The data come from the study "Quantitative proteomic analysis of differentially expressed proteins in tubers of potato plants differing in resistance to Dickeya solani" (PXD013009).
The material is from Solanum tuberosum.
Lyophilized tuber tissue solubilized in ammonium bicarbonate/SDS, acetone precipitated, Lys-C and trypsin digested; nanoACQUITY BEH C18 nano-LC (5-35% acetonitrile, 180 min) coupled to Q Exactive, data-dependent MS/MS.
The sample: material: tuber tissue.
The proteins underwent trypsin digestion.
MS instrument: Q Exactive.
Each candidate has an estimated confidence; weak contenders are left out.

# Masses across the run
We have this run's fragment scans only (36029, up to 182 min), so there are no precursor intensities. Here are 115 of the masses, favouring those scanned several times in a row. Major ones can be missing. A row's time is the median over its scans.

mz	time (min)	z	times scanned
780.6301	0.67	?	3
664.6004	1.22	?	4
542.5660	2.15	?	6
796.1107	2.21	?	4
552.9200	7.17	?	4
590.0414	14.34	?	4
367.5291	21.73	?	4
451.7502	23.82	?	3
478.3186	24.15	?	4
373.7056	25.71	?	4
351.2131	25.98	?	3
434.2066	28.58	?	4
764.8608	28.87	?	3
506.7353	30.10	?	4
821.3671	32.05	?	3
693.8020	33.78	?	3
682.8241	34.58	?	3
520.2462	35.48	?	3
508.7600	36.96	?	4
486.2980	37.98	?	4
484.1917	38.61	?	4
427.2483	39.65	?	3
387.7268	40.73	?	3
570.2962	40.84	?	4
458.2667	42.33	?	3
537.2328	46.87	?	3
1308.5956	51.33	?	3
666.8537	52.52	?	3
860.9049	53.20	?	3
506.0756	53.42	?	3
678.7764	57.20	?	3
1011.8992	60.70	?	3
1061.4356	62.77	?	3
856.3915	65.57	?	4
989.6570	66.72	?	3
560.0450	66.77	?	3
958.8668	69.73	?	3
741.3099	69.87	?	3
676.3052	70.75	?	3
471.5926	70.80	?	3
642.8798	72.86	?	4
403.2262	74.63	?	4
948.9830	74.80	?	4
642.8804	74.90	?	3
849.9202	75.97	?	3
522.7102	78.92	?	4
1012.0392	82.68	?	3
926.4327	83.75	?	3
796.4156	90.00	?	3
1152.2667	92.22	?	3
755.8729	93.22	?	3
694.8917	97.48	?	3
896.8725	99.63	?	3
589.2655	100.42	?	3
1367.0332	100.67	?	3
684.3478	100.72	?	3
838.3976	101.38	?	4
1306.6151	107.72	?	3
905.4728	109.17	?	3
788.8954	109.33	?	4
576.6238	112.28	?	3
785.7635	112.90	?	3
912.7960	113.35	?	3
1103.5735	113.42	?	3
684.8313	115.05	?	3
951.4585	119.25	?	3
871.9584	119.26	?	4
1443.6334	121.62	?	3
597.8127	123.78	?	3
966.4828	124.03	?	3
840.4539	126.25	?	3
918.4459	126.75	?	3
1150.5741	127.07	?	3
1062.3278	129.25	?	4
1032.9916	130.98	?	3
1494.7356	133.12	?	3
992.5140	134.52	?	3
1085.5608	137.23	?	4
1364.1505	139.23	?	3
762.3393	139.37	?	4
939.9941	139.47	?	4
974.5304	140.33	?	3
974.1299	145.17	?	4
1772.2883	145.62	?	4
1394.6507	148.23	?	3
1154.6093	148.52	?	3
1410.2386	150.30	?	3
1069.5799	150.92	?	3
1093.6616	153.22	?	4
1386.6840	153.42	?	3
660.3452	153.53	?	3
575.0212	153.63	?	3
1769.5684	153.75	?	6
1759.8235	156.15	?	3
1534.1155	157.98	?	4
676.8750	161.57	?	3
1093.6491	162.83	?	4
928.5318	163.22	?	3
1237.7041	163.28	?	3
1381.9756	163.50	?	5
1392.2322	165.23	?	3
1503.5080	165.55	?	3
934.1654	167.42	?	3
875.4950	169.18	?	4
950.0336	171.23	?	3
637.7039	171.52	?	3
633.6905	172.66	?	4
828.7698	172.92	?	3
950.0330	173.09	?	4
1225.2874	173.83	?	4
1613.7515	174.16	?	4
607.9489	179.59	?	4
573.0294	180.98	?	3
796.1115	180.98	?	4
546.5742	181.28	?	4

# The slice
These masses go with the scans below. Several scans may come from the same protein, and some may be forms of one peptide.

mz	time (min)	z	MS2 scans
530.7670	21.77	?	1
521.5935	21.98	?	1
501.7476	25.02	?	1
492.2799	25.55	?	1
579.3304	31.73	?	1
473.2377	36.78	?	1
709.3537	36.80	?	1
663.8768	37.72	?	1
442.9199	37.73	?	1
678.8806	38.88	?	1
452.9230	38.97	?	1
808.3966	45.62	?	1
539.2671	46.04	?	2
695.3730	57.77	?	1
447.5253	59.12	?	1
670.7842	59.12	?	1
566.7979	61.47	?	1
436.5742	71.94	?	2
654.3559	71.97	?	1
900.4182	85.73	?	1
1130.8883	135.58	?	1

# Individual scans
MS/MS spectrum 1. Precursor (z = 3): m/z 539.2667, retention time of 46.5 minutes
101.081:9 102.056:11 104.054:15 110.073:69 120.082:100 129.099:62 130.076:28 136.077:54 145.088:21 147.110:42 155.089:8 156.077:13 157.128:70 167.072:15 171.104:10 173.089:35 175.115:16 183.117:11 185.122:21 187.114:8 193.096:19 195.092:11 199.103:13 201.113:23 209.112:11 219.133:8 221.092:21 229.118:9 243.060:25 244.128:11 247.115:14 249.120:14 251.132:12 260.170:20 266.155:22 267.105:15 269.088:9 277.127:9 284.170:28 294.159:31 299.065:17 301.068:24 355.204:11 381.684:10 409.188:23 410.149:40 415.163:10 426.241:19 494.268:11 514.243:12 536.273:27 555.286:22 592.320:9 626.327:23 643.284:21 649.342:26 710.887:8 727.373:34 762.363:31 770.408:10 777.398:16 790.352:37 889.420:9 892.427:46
Ion assignments:
147.110: y1 +K
284.170: y2 +H
355.204: y3 +A
426.241: y4 +A
555.286: y5 +E
626.327: y6 +A
727.373: y7 +T
221.092: b2 +GY
514.243: b5 +GHV
643.284: b6 +E
790.352: b7 +F
889.420: b8 +V
193.096: a2
102.056: Imm-E
110.073: Imm-H
120.082: Imm-F
136.077: Imm-Y
Possible identities:
* GYGHVEFVTAEAAHK - 99%
Protein: RRM domain-containing protein (KY290_015774, A0ABQ7VVB5)

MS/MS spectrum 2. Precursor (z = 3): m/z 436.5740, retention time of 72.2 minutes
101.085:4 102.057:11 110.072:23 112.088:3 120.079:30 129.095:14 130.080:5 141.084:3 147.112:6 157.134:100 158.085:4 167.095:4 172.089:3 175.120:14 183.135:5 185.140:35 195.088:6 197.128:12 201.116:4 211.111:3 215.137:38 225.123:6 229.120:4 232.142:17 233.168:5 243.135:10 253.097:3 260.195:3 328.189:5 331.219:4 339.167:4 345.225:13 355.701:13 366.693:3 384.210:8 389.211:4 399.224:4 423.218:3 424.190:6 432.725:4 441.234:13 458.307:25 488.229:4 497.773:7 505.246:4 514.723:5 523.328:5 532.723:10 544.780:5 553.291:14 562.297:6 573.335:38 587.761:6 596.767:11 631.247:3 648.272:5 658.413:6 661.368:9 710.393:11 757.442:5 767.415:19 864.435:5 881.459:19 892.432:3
Ion assignments:
175.120: y1 +R
232.142: y2 +G
345.225: y3 +L
458.307: y4 +L
573.335: y5 +D
710.393: y6 +H
355.701: y6(2+)
767.415: y7 +G
384.210: y7(2+)
881.459: y8 +N
441.234: y8(2+)
497.773: y9(2+) +L
562.297: y10(2+) +E
864.435: y8-17
432.725: y8-17(2+)
553.291: y10-18(2+)
157.134: a2
195.088: int. GH
215.137: int. LE-28
225.123: int. LE-18
229.120: int. DL
243.135: int. LE
399.224: int. DLLG
102.057: Imm-E
110.072: Imm-H
112.088: Imm-R-17
Possible identities:
* ALELNGHDLLGR - 99%
Protein: RRM domain-containing protein (KY290_015774, A0ABQ7VVB5)

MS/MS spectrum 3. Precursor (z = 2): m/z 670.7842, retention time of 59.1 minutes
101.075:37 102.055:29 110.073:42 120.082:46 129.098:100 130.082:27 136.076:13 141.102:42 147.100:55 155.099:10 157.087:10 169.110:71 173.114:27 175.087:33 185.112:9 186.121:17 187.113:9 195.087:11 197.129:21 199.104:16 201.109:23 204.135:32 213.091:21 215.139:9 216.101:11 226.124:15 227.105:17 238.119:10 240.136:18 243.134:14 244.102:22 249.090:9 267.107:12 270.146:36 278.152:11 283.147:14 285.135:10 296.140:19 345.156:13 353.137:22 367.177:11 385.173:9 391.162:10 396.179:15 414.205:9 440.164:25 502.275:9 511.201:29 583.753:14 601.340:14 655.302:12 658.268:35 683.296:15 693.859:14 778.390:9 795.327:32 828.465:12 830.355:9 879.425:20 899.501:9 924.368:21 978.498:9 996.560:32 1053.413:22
Ion assignments:
204.135: y2 +GK
353.137: y3 +C(mmts)
440.164: y4 +S
511.201: y5 +A
658.268: y6 +F
795.327: y7 +H
924.368: y8 +E
1053.413: y9 +E
583.753: y10(2+) +L
683.296: b6
270.146: b3-18
655.302: a6
102.055: Imm-E
110.073: Imm-H
120.082: Imm-F
Possible identities:
* SSLEEHFASC(mmts)GK - 99%
Protein: RRM domain-containing protein (KY290_015774, A0ABQ7VVB5)

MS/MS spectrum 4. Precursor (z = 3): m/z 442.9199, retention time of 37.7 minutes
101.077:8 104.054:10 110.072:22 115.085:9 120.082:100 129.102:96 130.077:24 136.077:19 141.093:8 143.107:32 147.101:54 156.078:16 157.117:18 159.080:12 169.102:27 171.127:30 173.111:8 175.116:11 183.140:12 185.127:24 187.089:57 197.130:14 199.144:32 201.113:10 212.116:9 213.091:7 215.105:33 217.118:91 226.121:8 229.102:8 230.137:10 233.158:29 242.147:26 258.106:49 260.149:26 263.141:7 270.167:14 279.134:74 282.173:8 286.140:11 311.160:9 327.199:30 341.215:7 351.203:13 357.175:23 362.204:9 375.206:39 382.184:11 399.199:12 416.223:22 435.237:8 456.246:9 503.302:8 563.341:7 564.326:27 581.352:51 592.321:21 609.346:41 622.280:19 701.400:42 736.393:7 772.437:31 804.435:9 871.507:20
Ion assignments:
375.206: y3 +PMK
503.302: y4 +K
701.400: y6 +PT
351.203: y6(2+)
772.437: y7 +A
871.507: y8 +V
215.105: b2 +VD
286.140: b3 +A
357.175: b4 +A
456.246: b5 +V
129.102: y1-18
104.054: Imm-M
Possible identities:
* VDAAVVAPTKPMK - 99%
Protein: a variant or close relative of RRM domain-containing protein (KY290_015774, A0ABQ7VVB5)

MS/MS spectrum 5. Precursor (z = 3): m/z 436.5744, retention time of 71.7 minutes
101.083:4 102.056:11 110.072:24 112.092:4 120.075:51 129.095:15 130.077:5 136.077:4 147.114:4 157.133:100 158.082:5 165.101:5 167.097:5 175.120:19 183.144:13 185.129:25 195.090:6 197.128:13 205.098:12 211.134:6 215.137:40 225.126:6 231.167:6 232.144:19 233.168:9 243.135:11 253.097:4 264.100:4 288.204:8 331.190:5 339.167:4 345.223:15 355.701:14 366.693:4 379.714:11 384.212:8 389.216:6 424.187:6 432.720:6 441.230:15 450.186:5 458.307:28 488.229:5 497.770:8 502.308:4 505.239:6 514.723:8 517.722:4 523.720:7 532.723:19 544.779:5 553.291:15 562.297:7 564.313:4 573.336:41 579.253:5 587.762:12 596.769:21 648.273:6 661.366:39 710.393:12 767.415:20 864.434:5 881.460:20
Same precursor as scan 2. Recurring here: that scan's y6, y6(2+), y7, y7(2+), y8, y8(2+), y9(2+) and y10(2+).
Ion assignments:
175.120: y1 +R
232.144: y2 +G
345.223: y3 +L
458.307: y4 +L
573.336: y5 +D
710.393: y6 +H
355.701: y6(2+)
767.415: y7 +G
384.212: y7(2+)
881.460: y8 +N
441.230: y8(2+)
497.770: y9(2+) +L
562.297: y10(2+) +E
185.129: b2 +AL
864.434: y8-17
432.720: y8-17(2+)
553.291: y10-18(2+)
157.133: a2
215.137: int. LE-28
243.135: int. LE
102.056: Imm-E
110.072: Imm-H
Possible identities:
* ALELNGHDLLGR - 99%
Protein: RRM domain-containing protein (KY290_015774, A0ABQ7VVB5)

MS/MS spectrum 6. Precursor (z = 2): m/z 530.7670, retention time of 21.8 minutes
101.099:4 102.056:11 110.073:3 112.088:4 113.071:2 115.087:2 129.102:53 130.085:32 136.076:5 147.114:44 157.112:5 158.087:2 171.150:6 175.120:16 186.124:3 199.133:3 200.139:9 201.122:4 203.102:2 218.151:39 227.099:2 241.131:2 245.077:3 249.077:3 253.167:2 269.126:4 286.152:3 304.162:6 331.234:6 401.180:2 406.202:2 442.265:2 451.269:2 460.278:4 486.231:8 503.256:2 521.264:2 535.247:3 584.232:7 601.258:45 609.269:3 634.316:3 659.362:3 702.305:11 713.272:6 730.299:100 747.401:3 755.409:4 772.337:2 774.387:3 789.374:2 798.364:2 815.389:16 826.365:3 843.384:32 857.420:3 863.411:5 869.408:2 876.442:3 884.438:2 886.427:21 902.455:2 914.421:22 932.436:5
Ion assignments:
147.114: y1 +K
218.151: y2 +A
331.234: y3 +I
460.278: y4 +E
286.152: b2 +RE
486.231: b4 +AE
601.258: b5 +D
730.299: b6 +E
843.384: b7 +I
914.421: b8 +A
129.102: y1-18
130.085: y1-17
200.139: y2-18
201.122: y2-17
442.265: y4-18
269.126: b2-17
584.232: b5-17
713.272: b6-17
826.365: b7-17
702.305: a6
815.389: a7
886.427: a8
245.077: int. ED
102.056: Imm-E
112.088: Imm-R-17
Possible identities:
* REAEDEIAK - 99%
Protein: RRM domain-containing protein (KY290_015774, A0ABQ7VVB5)

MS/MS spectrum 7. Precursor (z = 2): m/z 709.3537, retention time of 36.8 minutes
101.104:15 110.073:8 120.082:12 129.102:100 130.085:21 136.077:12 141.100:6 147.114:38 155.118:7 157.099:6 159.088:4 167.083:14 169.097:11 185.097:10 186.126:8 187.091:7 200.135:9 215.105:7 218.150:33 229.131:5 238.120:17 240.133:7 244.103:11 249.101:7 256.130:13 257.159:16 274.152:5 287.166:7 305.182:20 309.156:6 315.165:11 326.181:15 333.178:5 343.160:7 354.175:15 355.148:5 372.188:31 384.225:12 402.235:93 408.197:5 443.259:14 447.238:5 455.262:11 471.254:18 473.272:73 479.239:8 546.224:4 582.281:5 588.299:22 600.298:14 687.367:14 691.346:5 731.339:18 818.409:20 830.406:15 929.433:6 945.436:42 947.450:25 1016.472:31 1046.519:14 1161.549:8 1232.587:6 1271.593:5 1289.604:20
Ion assignments:
147.114: y1 +K
218.150: y2 +A
305.182: y3 +S
402.235: y4 +P
473.272: y5 +A
588.299: y6 +D
687.367: y7 +V
818.409: y8 +M
947.450: y9 +E
1046.519: y10 +V
1161.549: y11 +D
1232.587: y12 +A
1289.604: y13 +G
186.126: b2 +KG
257.159: b3 +A
372.188: b4 +D
471.254: b5 +V
600.298: b6 +E
731.339: b7 +M
830.406: b8 +V
945.436: b9 +D
1016.472: b10 +A
1271.593: b13 +PSA
129.102: y1-18
130.085: y1-17
384.225: y4-18
455.262: y5-18
929.433: y9-18
169.097: b2-17
240.133: b3-17
354.175: b4-18
443.259: a5
215.105: int. DV
238.120: int. APS-18
256.130: int. APS
343.160: int. GADV
Possible identities:
* KGADVEMVDAPSAK - 99%
Protein: RRM domain-containing protein (KY290_015774, A0ABQ7VVB5)

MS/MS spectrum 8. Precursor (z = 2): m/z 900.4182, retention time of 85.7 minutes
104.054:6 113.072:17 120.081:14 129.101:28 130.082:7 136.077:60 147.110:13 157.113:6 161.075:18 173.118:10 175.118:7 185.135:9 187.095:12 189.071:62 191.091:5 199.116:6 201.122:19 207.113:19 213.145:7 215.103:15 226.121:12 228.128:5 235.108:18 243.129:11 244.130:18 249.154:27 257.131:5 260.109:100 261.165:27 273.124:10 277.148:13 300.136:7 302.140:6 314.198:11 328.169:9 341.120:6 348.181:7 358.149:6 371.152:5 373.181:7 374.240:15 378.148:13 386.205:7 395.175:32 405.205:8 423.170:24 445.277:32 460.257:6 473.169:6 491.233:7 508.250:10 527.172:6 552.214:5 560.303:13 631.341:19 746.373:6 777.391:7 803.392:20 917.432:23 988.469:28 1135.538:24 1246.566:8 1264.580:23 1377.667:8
Ion assignments:
147.110: y1 +K
374.240: y3 +LN
445.277: y4 +A
560.303: y5 +D
631.341: y6 +A
746.373: y7 +D
803.392: y8 +G
917.432: y9 +N
988.469: y10 +A
1135.538: y11 +F
1264.580: y12 +E
1377.667: y13 +I
189.071: b2 +GM
260.109: b3 +A
423.170: b4 +Y
129.101: y1-18
244.130: y2-17
1246.566: y12-18
161.075: a2
395.175: a4
207.113: int. AY-28
235.108: int. AY
104.054: Imm-M
120.081: Imm-F
136.077: Imm-Y
Possible identities:
* GMAYIEFANGDADALNK - 99%
Protein: RRM domain-containing protein (KY290_015774, A0ABQ7VVB5)

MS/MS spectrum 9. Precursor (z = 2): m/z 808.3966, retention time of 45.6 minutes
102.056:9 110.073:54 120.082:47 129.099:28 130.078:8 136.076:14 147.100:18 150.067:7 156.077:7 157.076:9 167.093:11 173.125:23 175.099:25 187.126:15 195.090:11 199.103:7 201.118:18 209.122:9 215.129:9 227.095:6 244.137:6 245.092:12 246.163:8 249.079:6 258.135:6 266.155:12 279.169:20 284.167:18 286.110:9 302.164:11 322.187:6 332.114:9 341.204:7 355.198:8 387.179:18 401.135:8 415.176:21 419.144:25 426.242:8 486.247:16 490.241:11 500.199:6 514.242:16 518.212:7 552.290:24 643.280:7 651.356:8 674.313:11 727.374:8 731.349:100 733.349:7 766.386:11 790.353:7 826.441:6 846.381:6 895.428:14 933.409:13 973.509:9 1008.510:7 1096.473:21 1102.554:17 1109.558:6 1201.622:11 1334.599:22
Same neutral mass as scan 1, at another charge. The peaks in common include that scan's b5, b6, b7, y4 and y7.
Ion assignments:
426.242: y4
727.374: y7 +TAE
826.441: y8 +V
973.509: y9 +F
1102.554: y10 +E
1201.622: y11 +V
415.176: b4
514.242: b5 +V
643.280: b6 +E
790.353: b7 +F
387.179: a4
486.247: a5
102.056: Imm-E
110.073: Imm-H
120.082: Imm-F
136.076: Imm-Y
Possible identities:
* GYGHVEFVTAEAAHK - 99%
Protein: RRM domain-containing protein (KY290_015774, A0ABQ7VVB5)

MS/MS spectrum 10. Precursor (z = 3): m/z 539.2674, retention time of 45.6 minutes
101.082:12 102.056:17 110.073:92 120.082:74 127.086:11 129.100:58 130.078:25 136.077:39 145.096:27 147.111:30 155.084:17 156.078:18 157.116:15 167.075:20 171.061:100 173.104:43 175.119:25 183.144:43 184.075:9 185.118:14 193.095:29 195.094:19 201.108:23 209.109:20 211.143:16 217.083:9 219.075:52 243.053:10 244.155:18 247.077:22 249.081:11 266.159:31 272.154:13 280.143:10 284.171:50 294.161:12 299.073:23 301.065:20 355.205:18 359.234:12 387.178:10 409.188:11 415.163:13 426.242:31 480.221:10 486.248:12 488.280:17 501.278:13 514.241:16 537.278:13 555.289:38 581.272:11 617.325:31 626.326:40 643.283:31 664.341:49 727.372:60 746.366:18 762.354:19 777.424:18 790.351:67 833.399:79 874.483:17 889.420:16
The same neutral mass as scan 9, in a different charge state and at about the same time. The peaks in common include scan 9's b5, b6, b7, y4 and y7.
Ion assignments:
147.111: y1 +K
284.171: y2 +H
355.205: y3 +A
426.242: y4 +A
555.289: y5 +E
626.326: y6 +A
727.372: y7 +T
514.241: b5
643.283: b6 +E
790.351: b7 +F
889.420: b8 +V
266.159: y2-18
537.278: y5-18
193.095: a2
486.248: a5
762.354: a7
102.056: Imm-E
110.073: Imm-H
120.082: Imm-F
136.077: Imm-Y
Possible identities:
* GYGHVEFVTAEAAHK - 99%
Protein: RRM domain-containing protein (KY290_015774, A0ABQ7VVB5)

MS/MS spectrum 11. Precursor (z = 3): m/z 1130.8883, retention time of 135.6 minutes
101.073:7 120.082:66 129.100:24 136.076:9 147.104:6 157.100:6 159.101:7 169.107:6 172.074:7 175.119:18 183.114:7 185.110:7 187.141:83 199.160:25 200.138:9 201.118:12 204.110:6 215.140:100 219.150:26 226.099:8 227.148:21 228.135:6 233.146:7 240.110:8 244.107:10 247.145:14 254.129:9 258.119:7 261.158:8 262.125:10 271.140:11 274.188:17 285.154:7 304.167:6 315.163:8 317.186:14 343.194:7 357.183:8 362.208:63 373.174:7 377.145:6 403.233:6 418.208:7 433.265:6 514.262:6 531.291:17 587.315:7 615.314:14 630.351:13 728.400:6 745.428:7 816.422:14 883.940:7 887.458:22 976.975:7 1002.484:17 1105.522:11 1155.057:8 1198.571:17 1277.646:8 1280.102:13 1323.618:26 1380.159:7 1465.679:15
Ion assignments:
175.119: y1 +R
274.188: y2 +V
403.233: y3 +E
531.291: y4 +Q
630.351: y5 +V
816.422: y7 +GE
887.458: y8 +A
1002.484: y9 +D
1277.646: y11 +FK
883.940: y15(2+)
976.975: y17(2+) +AD
1105.522: y19(2+) +EQ
1155.057: y20(2+) +V
1198.571: y21(2+) +S
1280.102: y22(2+) +Y
1323.618: y23(2+) +S
1380.159: y24(2+) +L
1465.679: y26(2+) +GN
215.140: b2 +TL
362.208: b3 +F
745.428: b7
514.262: y4-17
615.314: b6-17
728.400: b7-17
187.141: a2
200.138: int. NL-28
219.150: int. FV-28
228.135: int. NL
247.145: int. FV
261.158: int. LF
271.140: int. VGN
285.154: int. GNL
304.167: int. FVG
418.208: int. FVGN
120.082: Imm-F
136.076: Imm-Y
Possible identities:
* TLFVGNLSYSVEQADVENFFKDAGEVQEVR - 99%
Protein: RRM domain-containing protein (KY290_015774, A0ABQ7VVB5)

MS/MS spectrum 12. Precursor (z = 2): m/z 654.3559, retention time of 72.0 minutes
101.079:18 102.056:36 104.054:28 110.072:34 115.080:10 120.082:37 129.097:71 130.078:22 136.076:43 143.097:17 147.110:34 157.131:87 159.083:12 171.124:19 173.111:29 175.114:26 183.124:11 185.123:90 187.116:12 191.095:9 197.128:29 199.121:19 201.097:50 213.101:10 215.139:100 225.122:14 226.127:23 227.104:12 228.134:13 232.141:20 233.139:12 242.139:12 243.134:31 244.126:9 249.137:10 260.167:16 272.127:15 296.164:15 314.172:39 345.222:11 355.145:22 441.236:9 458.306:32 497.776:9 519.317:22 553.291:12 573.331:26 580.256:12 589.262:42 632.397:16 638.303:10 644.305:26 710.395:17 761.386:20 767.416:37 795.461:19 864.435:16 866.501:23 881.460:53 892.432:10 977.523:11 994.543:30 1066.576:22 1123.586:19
Same neutral mass as scan 2, in a different charge state and at about the same time. Recurring here: scan 2's y3, y4, y5, y6, y7, y8, y8(2+) and y9(2+).
Ion assignments:
232.141: y2 +GR
345.222: y3 +L
458.306: y4 +L
573.331: y5 +D
710.395: y6 +H
767.416: y7 +G
881.460: y8 +N
441.236: y8(2+)
994.543: y9 +L
497.776: y9(2+)
1123.586: y10 +E
314.172: b3 +ALE
864.435: y8-17
977.523: y9-17
553.291: y10-18(2+)
296.164: b3-18
157.131: a2
102.056: Imm-E
110.072: Imm-H
Possible identities:
* ALELNGHDLLGR - 99%
Protein: RRM domain-containing protein (KY290_015774, A0ABQ7VVB5)

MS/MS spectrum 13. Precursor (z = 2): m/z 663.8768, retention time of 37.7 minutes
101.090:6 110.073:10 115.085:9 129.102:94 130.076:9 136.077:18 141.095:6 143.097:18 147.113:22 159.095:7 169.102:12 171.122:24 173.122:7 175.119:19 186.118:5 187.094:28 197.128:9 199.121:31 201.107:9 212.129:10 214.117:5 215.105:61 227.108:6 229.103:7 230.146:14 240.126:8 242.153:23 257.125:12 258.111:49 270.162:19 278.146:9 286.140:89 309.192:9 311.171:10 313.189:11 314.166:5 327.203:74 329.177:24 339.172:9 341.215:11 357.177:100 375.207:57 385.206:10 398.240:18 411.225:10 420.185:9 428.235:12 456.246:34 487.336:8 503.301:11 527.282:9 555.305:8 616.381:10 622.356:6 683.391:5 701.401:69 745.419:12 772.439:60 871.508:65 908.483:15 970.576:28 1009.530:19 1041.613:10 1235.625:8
Same neutral mass as scan 4, at another charge and at about the same time. The peaks in common include that scan's b3, b4, b5, y3, y4, y6, y7 and y8.
Ion assignments:
147.113: y1 +K
375.207: y3 +PM
503.301: y4 +K
701.401: y6 +PT
772.439: y7 +A
871.508: y8 +V
970.576: y9 +V
1041.613: y10 +A
215.105: b2 +VD
286.140: b3 +A
357.177: b4 +A
456.246: b5 +V
129.102: y1-18
683.391: y6-18
309.192: int. PTK-18
327.203: int. PTK
398.240: int. APTK
Possible identities:
* VDAAVVAPTKPMK - 99%
Protein: a variant or close relative of RRM domain-containing protein (KY290_015774, A0ABQ7VVB5)

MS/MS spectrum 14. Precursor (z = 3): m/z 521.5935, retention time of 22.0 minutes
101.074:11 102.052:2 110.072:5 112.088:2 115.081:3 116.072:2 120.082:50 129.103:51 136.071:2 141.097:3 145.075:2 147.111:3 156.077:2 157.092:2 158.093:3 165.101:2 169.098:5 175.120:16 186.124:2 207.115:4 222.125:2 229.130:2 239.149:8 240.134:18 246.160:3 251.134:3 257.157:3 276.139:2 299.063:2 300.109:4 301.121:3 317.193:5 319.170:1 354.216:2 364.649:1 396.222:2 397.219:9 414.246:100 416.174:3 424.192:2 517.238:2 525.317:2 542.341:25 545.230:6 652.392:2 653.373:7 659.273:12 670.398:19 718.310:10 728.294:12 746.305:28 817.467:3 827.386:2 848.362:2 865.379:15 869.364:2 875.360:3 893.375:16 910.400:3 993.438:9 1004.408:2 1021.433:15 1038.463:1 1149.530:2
Ion assignments:
175.120: y1 +R
317.193: y3 +AA
414.246: y4 +P
542.341: y5 +K
670.398: y6 +Q
817.467: y7 +F
545.230: b5
659.273: b6 +N
746.305: b7 +S
893.375: b8 +F
1021.433: b9 +Q
1149.530: b10 +K
158.093: y1-17
229.130: y2-17
397.219: y4-17
525.317: y5-17
653.373: y6-17
728.294: b7-18
364.649: b7-18(2+)
875.360: b8-18
1004.408: b9-17
517.238: a5
718.310: a7
865.379: a8
993.438: a9
169.098: int. PA
240.134: int. PAA
354.216: int. QKP
112.088: Imm-R-17
120.082: Imm-F
Possible identities:
* SGRDENSFQKPAAR - 99%
Protein: RRM domain-containing protein (KY290_015774, A0ABQ7VVB5)

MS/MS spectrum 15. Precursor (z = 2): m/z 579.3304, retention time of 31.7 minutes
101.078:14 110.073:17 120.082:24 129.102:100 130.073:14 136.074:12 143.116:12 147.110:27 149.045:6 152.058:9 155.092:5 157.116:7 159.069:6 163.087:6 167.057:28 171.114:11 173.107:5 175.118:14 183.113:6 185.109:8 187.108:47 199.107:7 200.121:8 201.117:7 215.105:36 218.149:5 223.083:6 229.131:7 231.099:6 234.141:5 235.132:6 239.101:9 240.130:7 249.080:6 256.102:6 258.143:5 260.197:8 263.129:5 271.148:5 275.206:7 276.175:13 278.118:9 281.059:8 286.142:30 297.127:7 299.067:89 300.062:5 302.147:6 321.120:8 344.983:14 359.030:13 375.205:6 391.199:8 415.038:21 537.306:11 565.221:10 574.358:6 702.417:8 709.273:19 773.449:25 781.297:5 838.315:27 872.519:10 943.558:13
Ion assignments:
147.110: y1 +K
275.206: y2 +K
574.358: y5 +AVE
702.417: y6 +Q
773.449: y7 +A
872.519: y8 +V
943.558: y9 +A
215.105: b2 +DV
286.142: b3 +A
129.102: y1-18
187.108: a2
258.143: a3
Possible identities:
* DVAVAQAVEKK - 99%
Protein: RRM domain-containing protein (KY290_015774, A0ABQ7VVB5)

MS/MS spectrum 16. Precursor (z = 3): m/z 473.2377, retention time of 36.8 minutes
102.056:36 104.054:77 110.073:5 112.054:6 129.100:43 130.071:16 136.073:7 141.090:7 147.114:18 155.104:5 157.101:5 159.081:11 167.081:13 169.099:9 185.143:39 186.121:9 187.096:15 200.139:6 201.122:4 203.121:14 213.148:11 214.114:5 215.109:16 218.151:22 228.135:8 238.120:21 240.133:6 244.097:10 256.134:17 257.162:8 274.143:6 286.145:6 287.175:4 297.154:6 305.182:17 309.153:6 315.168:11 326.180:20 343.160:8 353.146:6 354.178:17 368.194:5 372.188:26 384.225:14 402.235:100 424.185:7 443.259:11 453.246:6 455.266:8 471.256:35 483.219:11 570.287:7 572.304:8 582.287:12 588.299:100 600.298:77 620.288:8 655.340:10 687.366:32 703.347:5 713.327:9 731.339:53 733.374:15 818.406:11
The same neutral mass as scan 7, in a different charge state and at about the same time. Shared peaks include that scan's b7, y1, y2, y3, y4, y6, y7 and y8.
Ion assignments:
147.114: y1 +K
218.151: y2 +A
305.182: y3 +S
402.235: y4 +P
588.299: y6 +DA
687.366: y7 +V
818.406: y8 +M
186.121: b2 +KG
257.162: b3 +A
372.188: b4 +D
471.256: b5 +V
600.298: b6 +E
731.339: b7 +M
200.139: y2-18
201.122: y2-17
287.175: y3-18
384.225: y4-18
455.266: y5-18
228.135: y5-18(2+)
570.287: y6-18
169.099: b2-17
240.133: b3-17
354.178: b4-18
453.246: b5-18
582.287: b6-18
713.327: b7-18
443.259: a5
572.304: a6
703.347: a7
343.160: int. GADV
102.056: Imm-E
104.054: Imm-M
Possible identities:
* KGADVEMVDAPSAK - 99%
Protein: RRM domain-containing protein (KY290_015774, A0ABQ7VVB5)

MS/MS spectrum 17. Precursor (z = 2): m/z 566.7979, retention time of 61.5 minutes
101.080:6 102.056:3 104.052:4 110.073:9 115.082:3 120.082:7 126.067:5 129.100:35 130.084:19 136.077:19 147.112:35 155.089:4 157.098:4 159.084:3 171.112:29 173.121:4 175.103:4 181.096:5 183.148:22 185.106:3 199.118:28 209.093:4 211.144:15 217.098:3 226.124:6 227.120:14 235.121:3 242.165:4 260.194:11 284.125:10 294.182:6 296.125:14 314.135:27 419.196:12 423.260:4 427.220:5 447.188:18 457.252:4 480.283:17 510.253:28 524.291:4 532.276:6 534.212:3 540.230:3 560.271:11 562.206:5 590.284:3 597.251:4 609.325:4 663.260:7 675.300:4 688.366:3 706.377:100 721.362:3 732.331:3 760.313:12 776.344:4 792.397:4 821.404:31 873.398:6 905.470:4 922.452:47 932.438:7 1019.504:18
Ion assignments:
147.112: y1 +K
260.194: y2 +I
423.260: y3 +Y
480.283: y4 +G
609.325: y5 +E
706.377: y6 +P
821.404: y7 +D
922.452: y8 +T
1019.504: y9 +P
510.253: y9(2+)
211.144: b2 +IP
427.220: b4 +TD
873.398: b8
130.084: y1-17
688.366: y6-18
294.182: b3-18
183.148: a2
284.125: int. PEG
296.125: int. PTD-18
314.135: int. PTD
447.188: int. PEGY
540.230: int. PTDPE
560.271: int. PEGYI
597.251: int. PTDPEG
102.056: Imm-E
136.077: Imm-Y
Possible identities:
* IPTDPEGYIK - 99%
Protein: RRM domain-containing protein (KY290_015774, A0ABQ7VVB5)

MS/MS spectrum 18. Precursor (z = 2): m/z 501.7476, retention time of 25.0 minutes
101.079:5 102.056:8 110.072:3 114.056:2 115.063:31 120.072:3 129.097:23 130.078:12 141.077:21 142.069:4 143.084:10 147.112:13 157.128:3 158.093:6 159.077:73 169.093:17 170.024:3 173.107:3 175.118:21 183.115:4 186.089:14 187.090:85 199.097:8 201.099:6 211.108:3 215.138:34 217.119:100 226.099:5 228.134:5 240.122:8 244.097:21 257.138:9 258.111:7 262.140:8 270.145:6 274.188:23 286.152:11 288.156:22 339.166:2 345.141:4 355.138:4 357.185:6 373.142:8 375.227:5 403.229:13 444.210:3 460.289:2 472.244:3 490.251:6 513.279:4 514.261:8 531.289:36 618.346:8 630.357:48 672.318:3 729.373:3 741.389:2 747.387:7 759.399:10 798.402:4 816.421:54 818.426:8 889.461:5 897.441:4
Compared with scan 11, the neutral mass is about 2388.16 Da lighter. The peaks in common include that scan's y1, y2, y3, y4, y5 and y7.
Ion assignments:
175.118: y1 +R
274.188: y2 +V
403.229: y3 +E
531.289: y4 +Q
630.357: y5 +V
759.399: y6 +E
816.421: y7 +G
158.093: y1-17
513.279: y4-18
514.261: y4-17
257.138: y4-18(2+)
741.389: y6-18
798.402: y7-18
159.077: a2
258.111: int. AGE
102.056: Imm-E
Possible identities:
* DAGEVQEVR - 99%
Protein: RRM domain-containing protein (KY290_015774, A0ABQ7VVB5)

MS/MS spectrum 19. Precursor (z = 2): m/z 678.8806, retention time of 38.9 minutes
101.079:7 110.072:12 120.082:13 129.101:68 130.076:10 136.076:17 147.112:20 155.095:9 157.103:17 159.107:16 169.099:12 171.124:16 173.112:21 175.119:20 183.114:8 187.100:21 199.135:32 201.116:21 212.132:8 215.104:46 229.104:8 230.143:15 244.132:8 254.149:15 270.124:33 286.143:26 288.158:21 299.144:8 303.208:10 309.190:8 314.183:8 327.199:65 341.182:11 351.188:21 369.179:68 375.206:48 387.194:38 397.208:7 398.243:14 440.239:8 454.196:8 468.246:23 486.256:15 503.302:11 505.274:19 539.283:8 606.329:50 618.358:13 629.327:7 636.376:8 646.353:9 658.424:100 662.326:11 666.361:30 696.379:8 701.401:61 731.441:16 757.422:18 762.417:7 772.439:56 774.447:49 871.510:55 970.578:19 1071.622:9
Ion assignments:
147.112: y1 +K
375.206: y3 +PM
503.302: y4 +K
701.401: y6 +PT
772.439: y7 +A
871.510: y8 +V
970.578: y9 +V
1071.622: y10 +T
215.104: b2 +VD
286.143: b3 +A
387.194: b4 +T
486.256: b5 +V
129.101: y1-18
369.179: b4-18
468.246: b5-18
398.243: int. APTK
Possible identities:
* VDATVVAPTKPMK - 99%
Protein: RRM domain-containing protein (KY290_015774, A0ABQ7VVB5)

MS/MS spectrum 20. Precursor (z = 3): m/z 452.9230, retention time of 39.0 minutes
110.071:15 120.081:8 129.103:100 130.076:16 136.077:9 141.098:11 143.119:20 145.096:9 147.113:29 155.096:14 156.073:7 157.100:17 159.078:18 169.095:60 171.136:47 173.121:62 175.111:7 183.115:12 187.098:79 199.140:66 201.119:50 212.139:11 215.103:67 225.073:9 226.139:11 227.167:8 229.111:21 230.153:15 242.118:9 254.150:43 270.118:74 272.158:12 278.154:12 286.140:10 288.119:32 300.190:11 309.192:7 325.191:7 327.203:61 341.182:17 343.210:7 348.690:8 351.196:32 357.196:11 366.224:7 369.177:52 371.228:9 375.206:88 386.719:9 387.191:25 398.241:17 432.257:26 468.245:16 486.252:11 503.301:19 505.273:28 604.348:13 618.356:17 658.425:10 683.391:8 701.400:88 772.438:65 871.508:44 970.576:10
The same neutral mass as scan 19, at another charge and at about the same time. Recurring here: that scan's b5, y1, y3, y4, y6, y7, y8 and y9.
Ion assignments:
147.113: y1 +K
278.154: y2 +M
375.206: y3 +P
503.301: y4 +K
604.348: y5 +T
701.400: y6 +P
772.438: y7 +A
386.719: y7(2+)
871.508: y8 +V
970.576: y9 +V
215.103: b2 +VD
286.140: b3 +A
387.191: b4 +T
486.252: b5 +V
129.103: y1-18
357.196: y3-18
683.391: y6-18
369.177: b4-18
468.245: b5-18
254.150: int. ATV-18
272.158: int. ATV
288.119: int. DAT
300.190: int. TVV
309.192: int. PTK-18
327.203: int. PTK
371.228: int. ATVV
398.241: int. APTK
Possible identities:
* VDATVVAPTKPMK - 99%
Protein: RRM domain-containing protein (KY290_015774, A0ABQ7VVB5)

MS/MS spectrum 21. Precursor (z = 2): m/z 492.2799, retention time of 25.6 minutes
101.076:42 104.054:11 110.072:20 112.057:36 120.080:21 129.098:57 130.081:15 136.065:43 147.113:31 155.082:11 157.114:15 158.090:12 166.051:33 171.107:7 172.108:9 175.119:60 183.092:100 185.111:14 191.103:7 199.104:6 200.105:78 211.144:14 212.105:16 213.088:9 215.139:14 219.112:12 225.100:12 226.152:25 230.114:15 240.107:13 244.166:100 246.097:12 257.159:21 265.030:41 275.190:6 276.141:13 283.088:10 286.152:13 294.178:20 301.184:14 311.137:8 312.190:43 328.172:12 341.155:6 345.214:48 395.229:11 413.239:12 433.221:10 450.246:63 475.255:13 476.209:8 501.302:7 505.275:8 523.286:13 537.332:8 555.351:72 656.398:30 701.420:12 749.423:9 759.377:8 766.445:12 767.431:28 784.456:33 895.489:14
Ion assignments:
147.113: y1 +K
244.166: y2 +P
345.214: y3 +T
555.351: y5 +PI
656.398: y6 +T
784.456: y7 +Q
200.105: b2 +AQ
766.445: y7-18
767.431: y7-17
895.489: y8-17
311.137: b3-17
172.108: a2
312.190: int. TPI
413.239: int. TPIT
Possible identities:
* AQQTPITPK - 99%
Protein: RRM domain-containing protein (KY290_015774, A0ABQ7VVB5)

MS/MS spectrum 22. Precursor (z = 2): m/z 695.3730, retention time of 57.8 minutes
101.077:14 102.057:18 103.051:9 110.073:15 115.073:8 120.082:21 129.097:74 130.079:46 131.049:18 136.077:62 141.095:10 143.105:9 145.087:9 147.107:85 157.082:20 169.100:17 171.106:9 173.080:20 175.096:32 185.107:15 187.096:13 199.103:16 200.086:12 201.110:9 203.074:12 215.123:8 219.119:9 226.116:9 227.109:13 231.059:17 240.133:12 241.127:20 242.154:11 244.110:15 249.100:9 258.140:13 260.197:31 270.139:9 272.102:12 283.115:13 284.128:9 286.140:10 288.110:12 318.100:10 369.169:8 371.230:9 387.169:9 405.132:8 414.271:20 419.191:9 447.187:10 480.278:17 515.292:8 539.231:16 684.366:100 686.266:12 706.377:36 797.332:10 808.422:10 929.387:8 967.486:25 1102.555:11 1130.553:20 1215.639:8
Compared with scan 17, the neutral mass is about 257.15 Da heavier. Shared peaks include scan 17's y2, y4 and y6. Shifted by that mass: scan 17's b4 to 684.366 (b6 here), b8 to 1130.553 (b10 here).
Ion assignments:
260.197: y2 +IK
480.278: y4 +GY
706.377: y6 +PE
684.366: b6
967.486: b9 +PEG
1130.553: b10 +Y
241.127: b2-17
1102.555: a10
447.187: int. PEGY
136.077: Imm-Y
Possible identities:
* TRIPTDPEGYIK - 90%
Protein: RRM domain-containing protein (KY290_015774, A0ABQ7VVB5)

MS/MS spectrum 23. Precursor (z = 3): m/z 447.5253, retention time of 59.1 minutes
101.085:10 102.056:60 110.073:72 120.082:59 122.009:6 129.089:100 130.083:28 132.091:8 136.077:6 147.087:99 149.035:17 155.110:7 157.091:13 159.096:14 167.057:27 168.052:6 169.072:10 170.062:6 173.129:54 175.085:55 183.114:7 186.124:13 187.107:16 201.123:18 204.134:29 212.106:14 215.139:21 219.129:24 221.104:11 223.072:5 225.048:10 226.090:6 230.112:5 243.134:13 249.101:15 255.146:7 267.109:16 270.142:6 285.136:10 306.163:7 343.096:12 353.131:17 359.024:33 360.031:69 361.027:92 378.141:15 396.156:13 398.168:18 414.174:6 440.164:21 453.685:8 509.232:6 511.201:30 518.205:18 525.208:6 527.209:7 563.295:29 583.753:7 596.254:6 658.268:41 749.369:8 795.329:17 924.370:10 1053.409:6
The same neutral mass as scan 3, at another charge and at about the same time. Recurring here: that scan's y3, y4, y5, y6, y7, y8, y9 and y10(2+).
Ion assignments:
204.134: y2 +GK
353.131: y3 +C(mmts)
440.164: y4 +S
511.201: y5 +A
658.268: y6 +F
795.329: y7 +H
398.168: y7(2+)
924.370: y8 +E
1053.409: y9 +E
527.209: y9(2+)
583.753: y10(2+) +L
186.124: y2-18
187.107: y2-17
453.685: y8-18(2+)
518.205: y9-18(2+)
270.142: b3-18
414.174: int. EHF
509.232: int. LEEH
102.056: Imm-E
110.073: Imm-H
120.082: Imm-F
Possible identities:
* SSLEEHFASC(mmts)GK - 99%
Protein: RRM domain-containing protein (KY290_015774, A0ABQ7VVB5)

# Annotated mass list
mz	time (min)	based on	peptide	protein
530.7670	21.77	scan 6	REAEDEIAK	RRM domain-containing protein (A0ABQ7VVB5)
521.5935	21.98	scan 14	SGRDENSFQKPAAR	RRM domain-containing protein (A0ABQ7VVB5)
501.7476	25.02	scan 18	DAGEVQEVR	RRM domain-containing protein (A0ABQ7VVB5)
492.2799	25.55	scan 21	AQQTPITPK	RRM domain-containing protein (A0ABQ7VVB5)
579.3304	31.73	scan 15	DVAVAQAVEKK	RRM domain-containing protein (A0ABQ7VVB5)
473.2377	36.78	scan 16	KGADVEMVDAPSAK	RRM domain-containing protein (A0ABQ7VVB5)
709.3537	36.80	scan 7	KGADVEMVDAPSAK	RRM domain-containing protein (A0ABQ7VVB5)
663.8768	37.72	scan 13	VDAAVVAPTKPMK	a variant or close relative of RRM domain-containing protein (A0ABQ7VVB5)
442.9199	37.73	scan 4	VDAAVVAPTKPMK	a variant or close relative of RRM domain-containing protein (A0ABQ7VVB5)
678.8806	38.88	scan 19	VDATVVAPTKPMK	RRM domain-containing protein (A0ABQ7VVB5)
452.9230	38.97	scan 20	VDATVVAPTKPMK	RRM domain-containing protein (A0ABQ7VVB5)
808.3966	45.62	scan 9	GYGHVEFVTAEAAHK	RRM domain-containing protein (A0ABQ7VVB5)
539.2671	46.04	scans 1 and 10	GYGHVEFVTAEAAHK	RRM domain-containing protein (A0ABQ7VVB5)
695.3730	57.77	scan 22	TRIPTDPEGYIK	RRM domain-containing protein (A0ABQ7VVB5)
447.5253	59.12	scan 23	SSLEEHFASC(mmts)GK	RRM domain-containing protein (A0ABQ7VVB5)
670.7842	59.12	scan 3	SSLEEHFASC(mmts)GK	RRM domain-containing protein (A0ABQ7VVB5)
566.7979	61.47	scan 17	IPTDPEGYIK	RRM domain-containing protein (A0ABQ7VVB5)
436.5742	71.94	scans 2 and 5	ALELNGHDLLGR	RRM domain-containing protein (A0ABQ7VVB5)
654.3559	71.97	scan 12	ALELNGHDLLGR	RRM domain-containing protein (A0ABQ7VVB5)
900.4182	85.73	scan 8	GMAYIEFANGDADALNK	RRM domain-containing protein (A0ABQ7VVB5)
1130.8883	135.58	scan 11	TLFVGNLSYSVEQADVENFFKDAGEVQEVR	RRM domain-containing protein (A0ABQ7VVB5)

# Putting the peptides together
- Scans 1, 2, 3, 4, 5, 6, 7, 8, 9, 10, 11, 12, 13, 14, 15, 16, 17, 18, 19, 20, 21, 22 and 23: 15 peptides of RRM domain-containing protein (KY290_015774, A0ABQ7VVB5) or of its close relatives.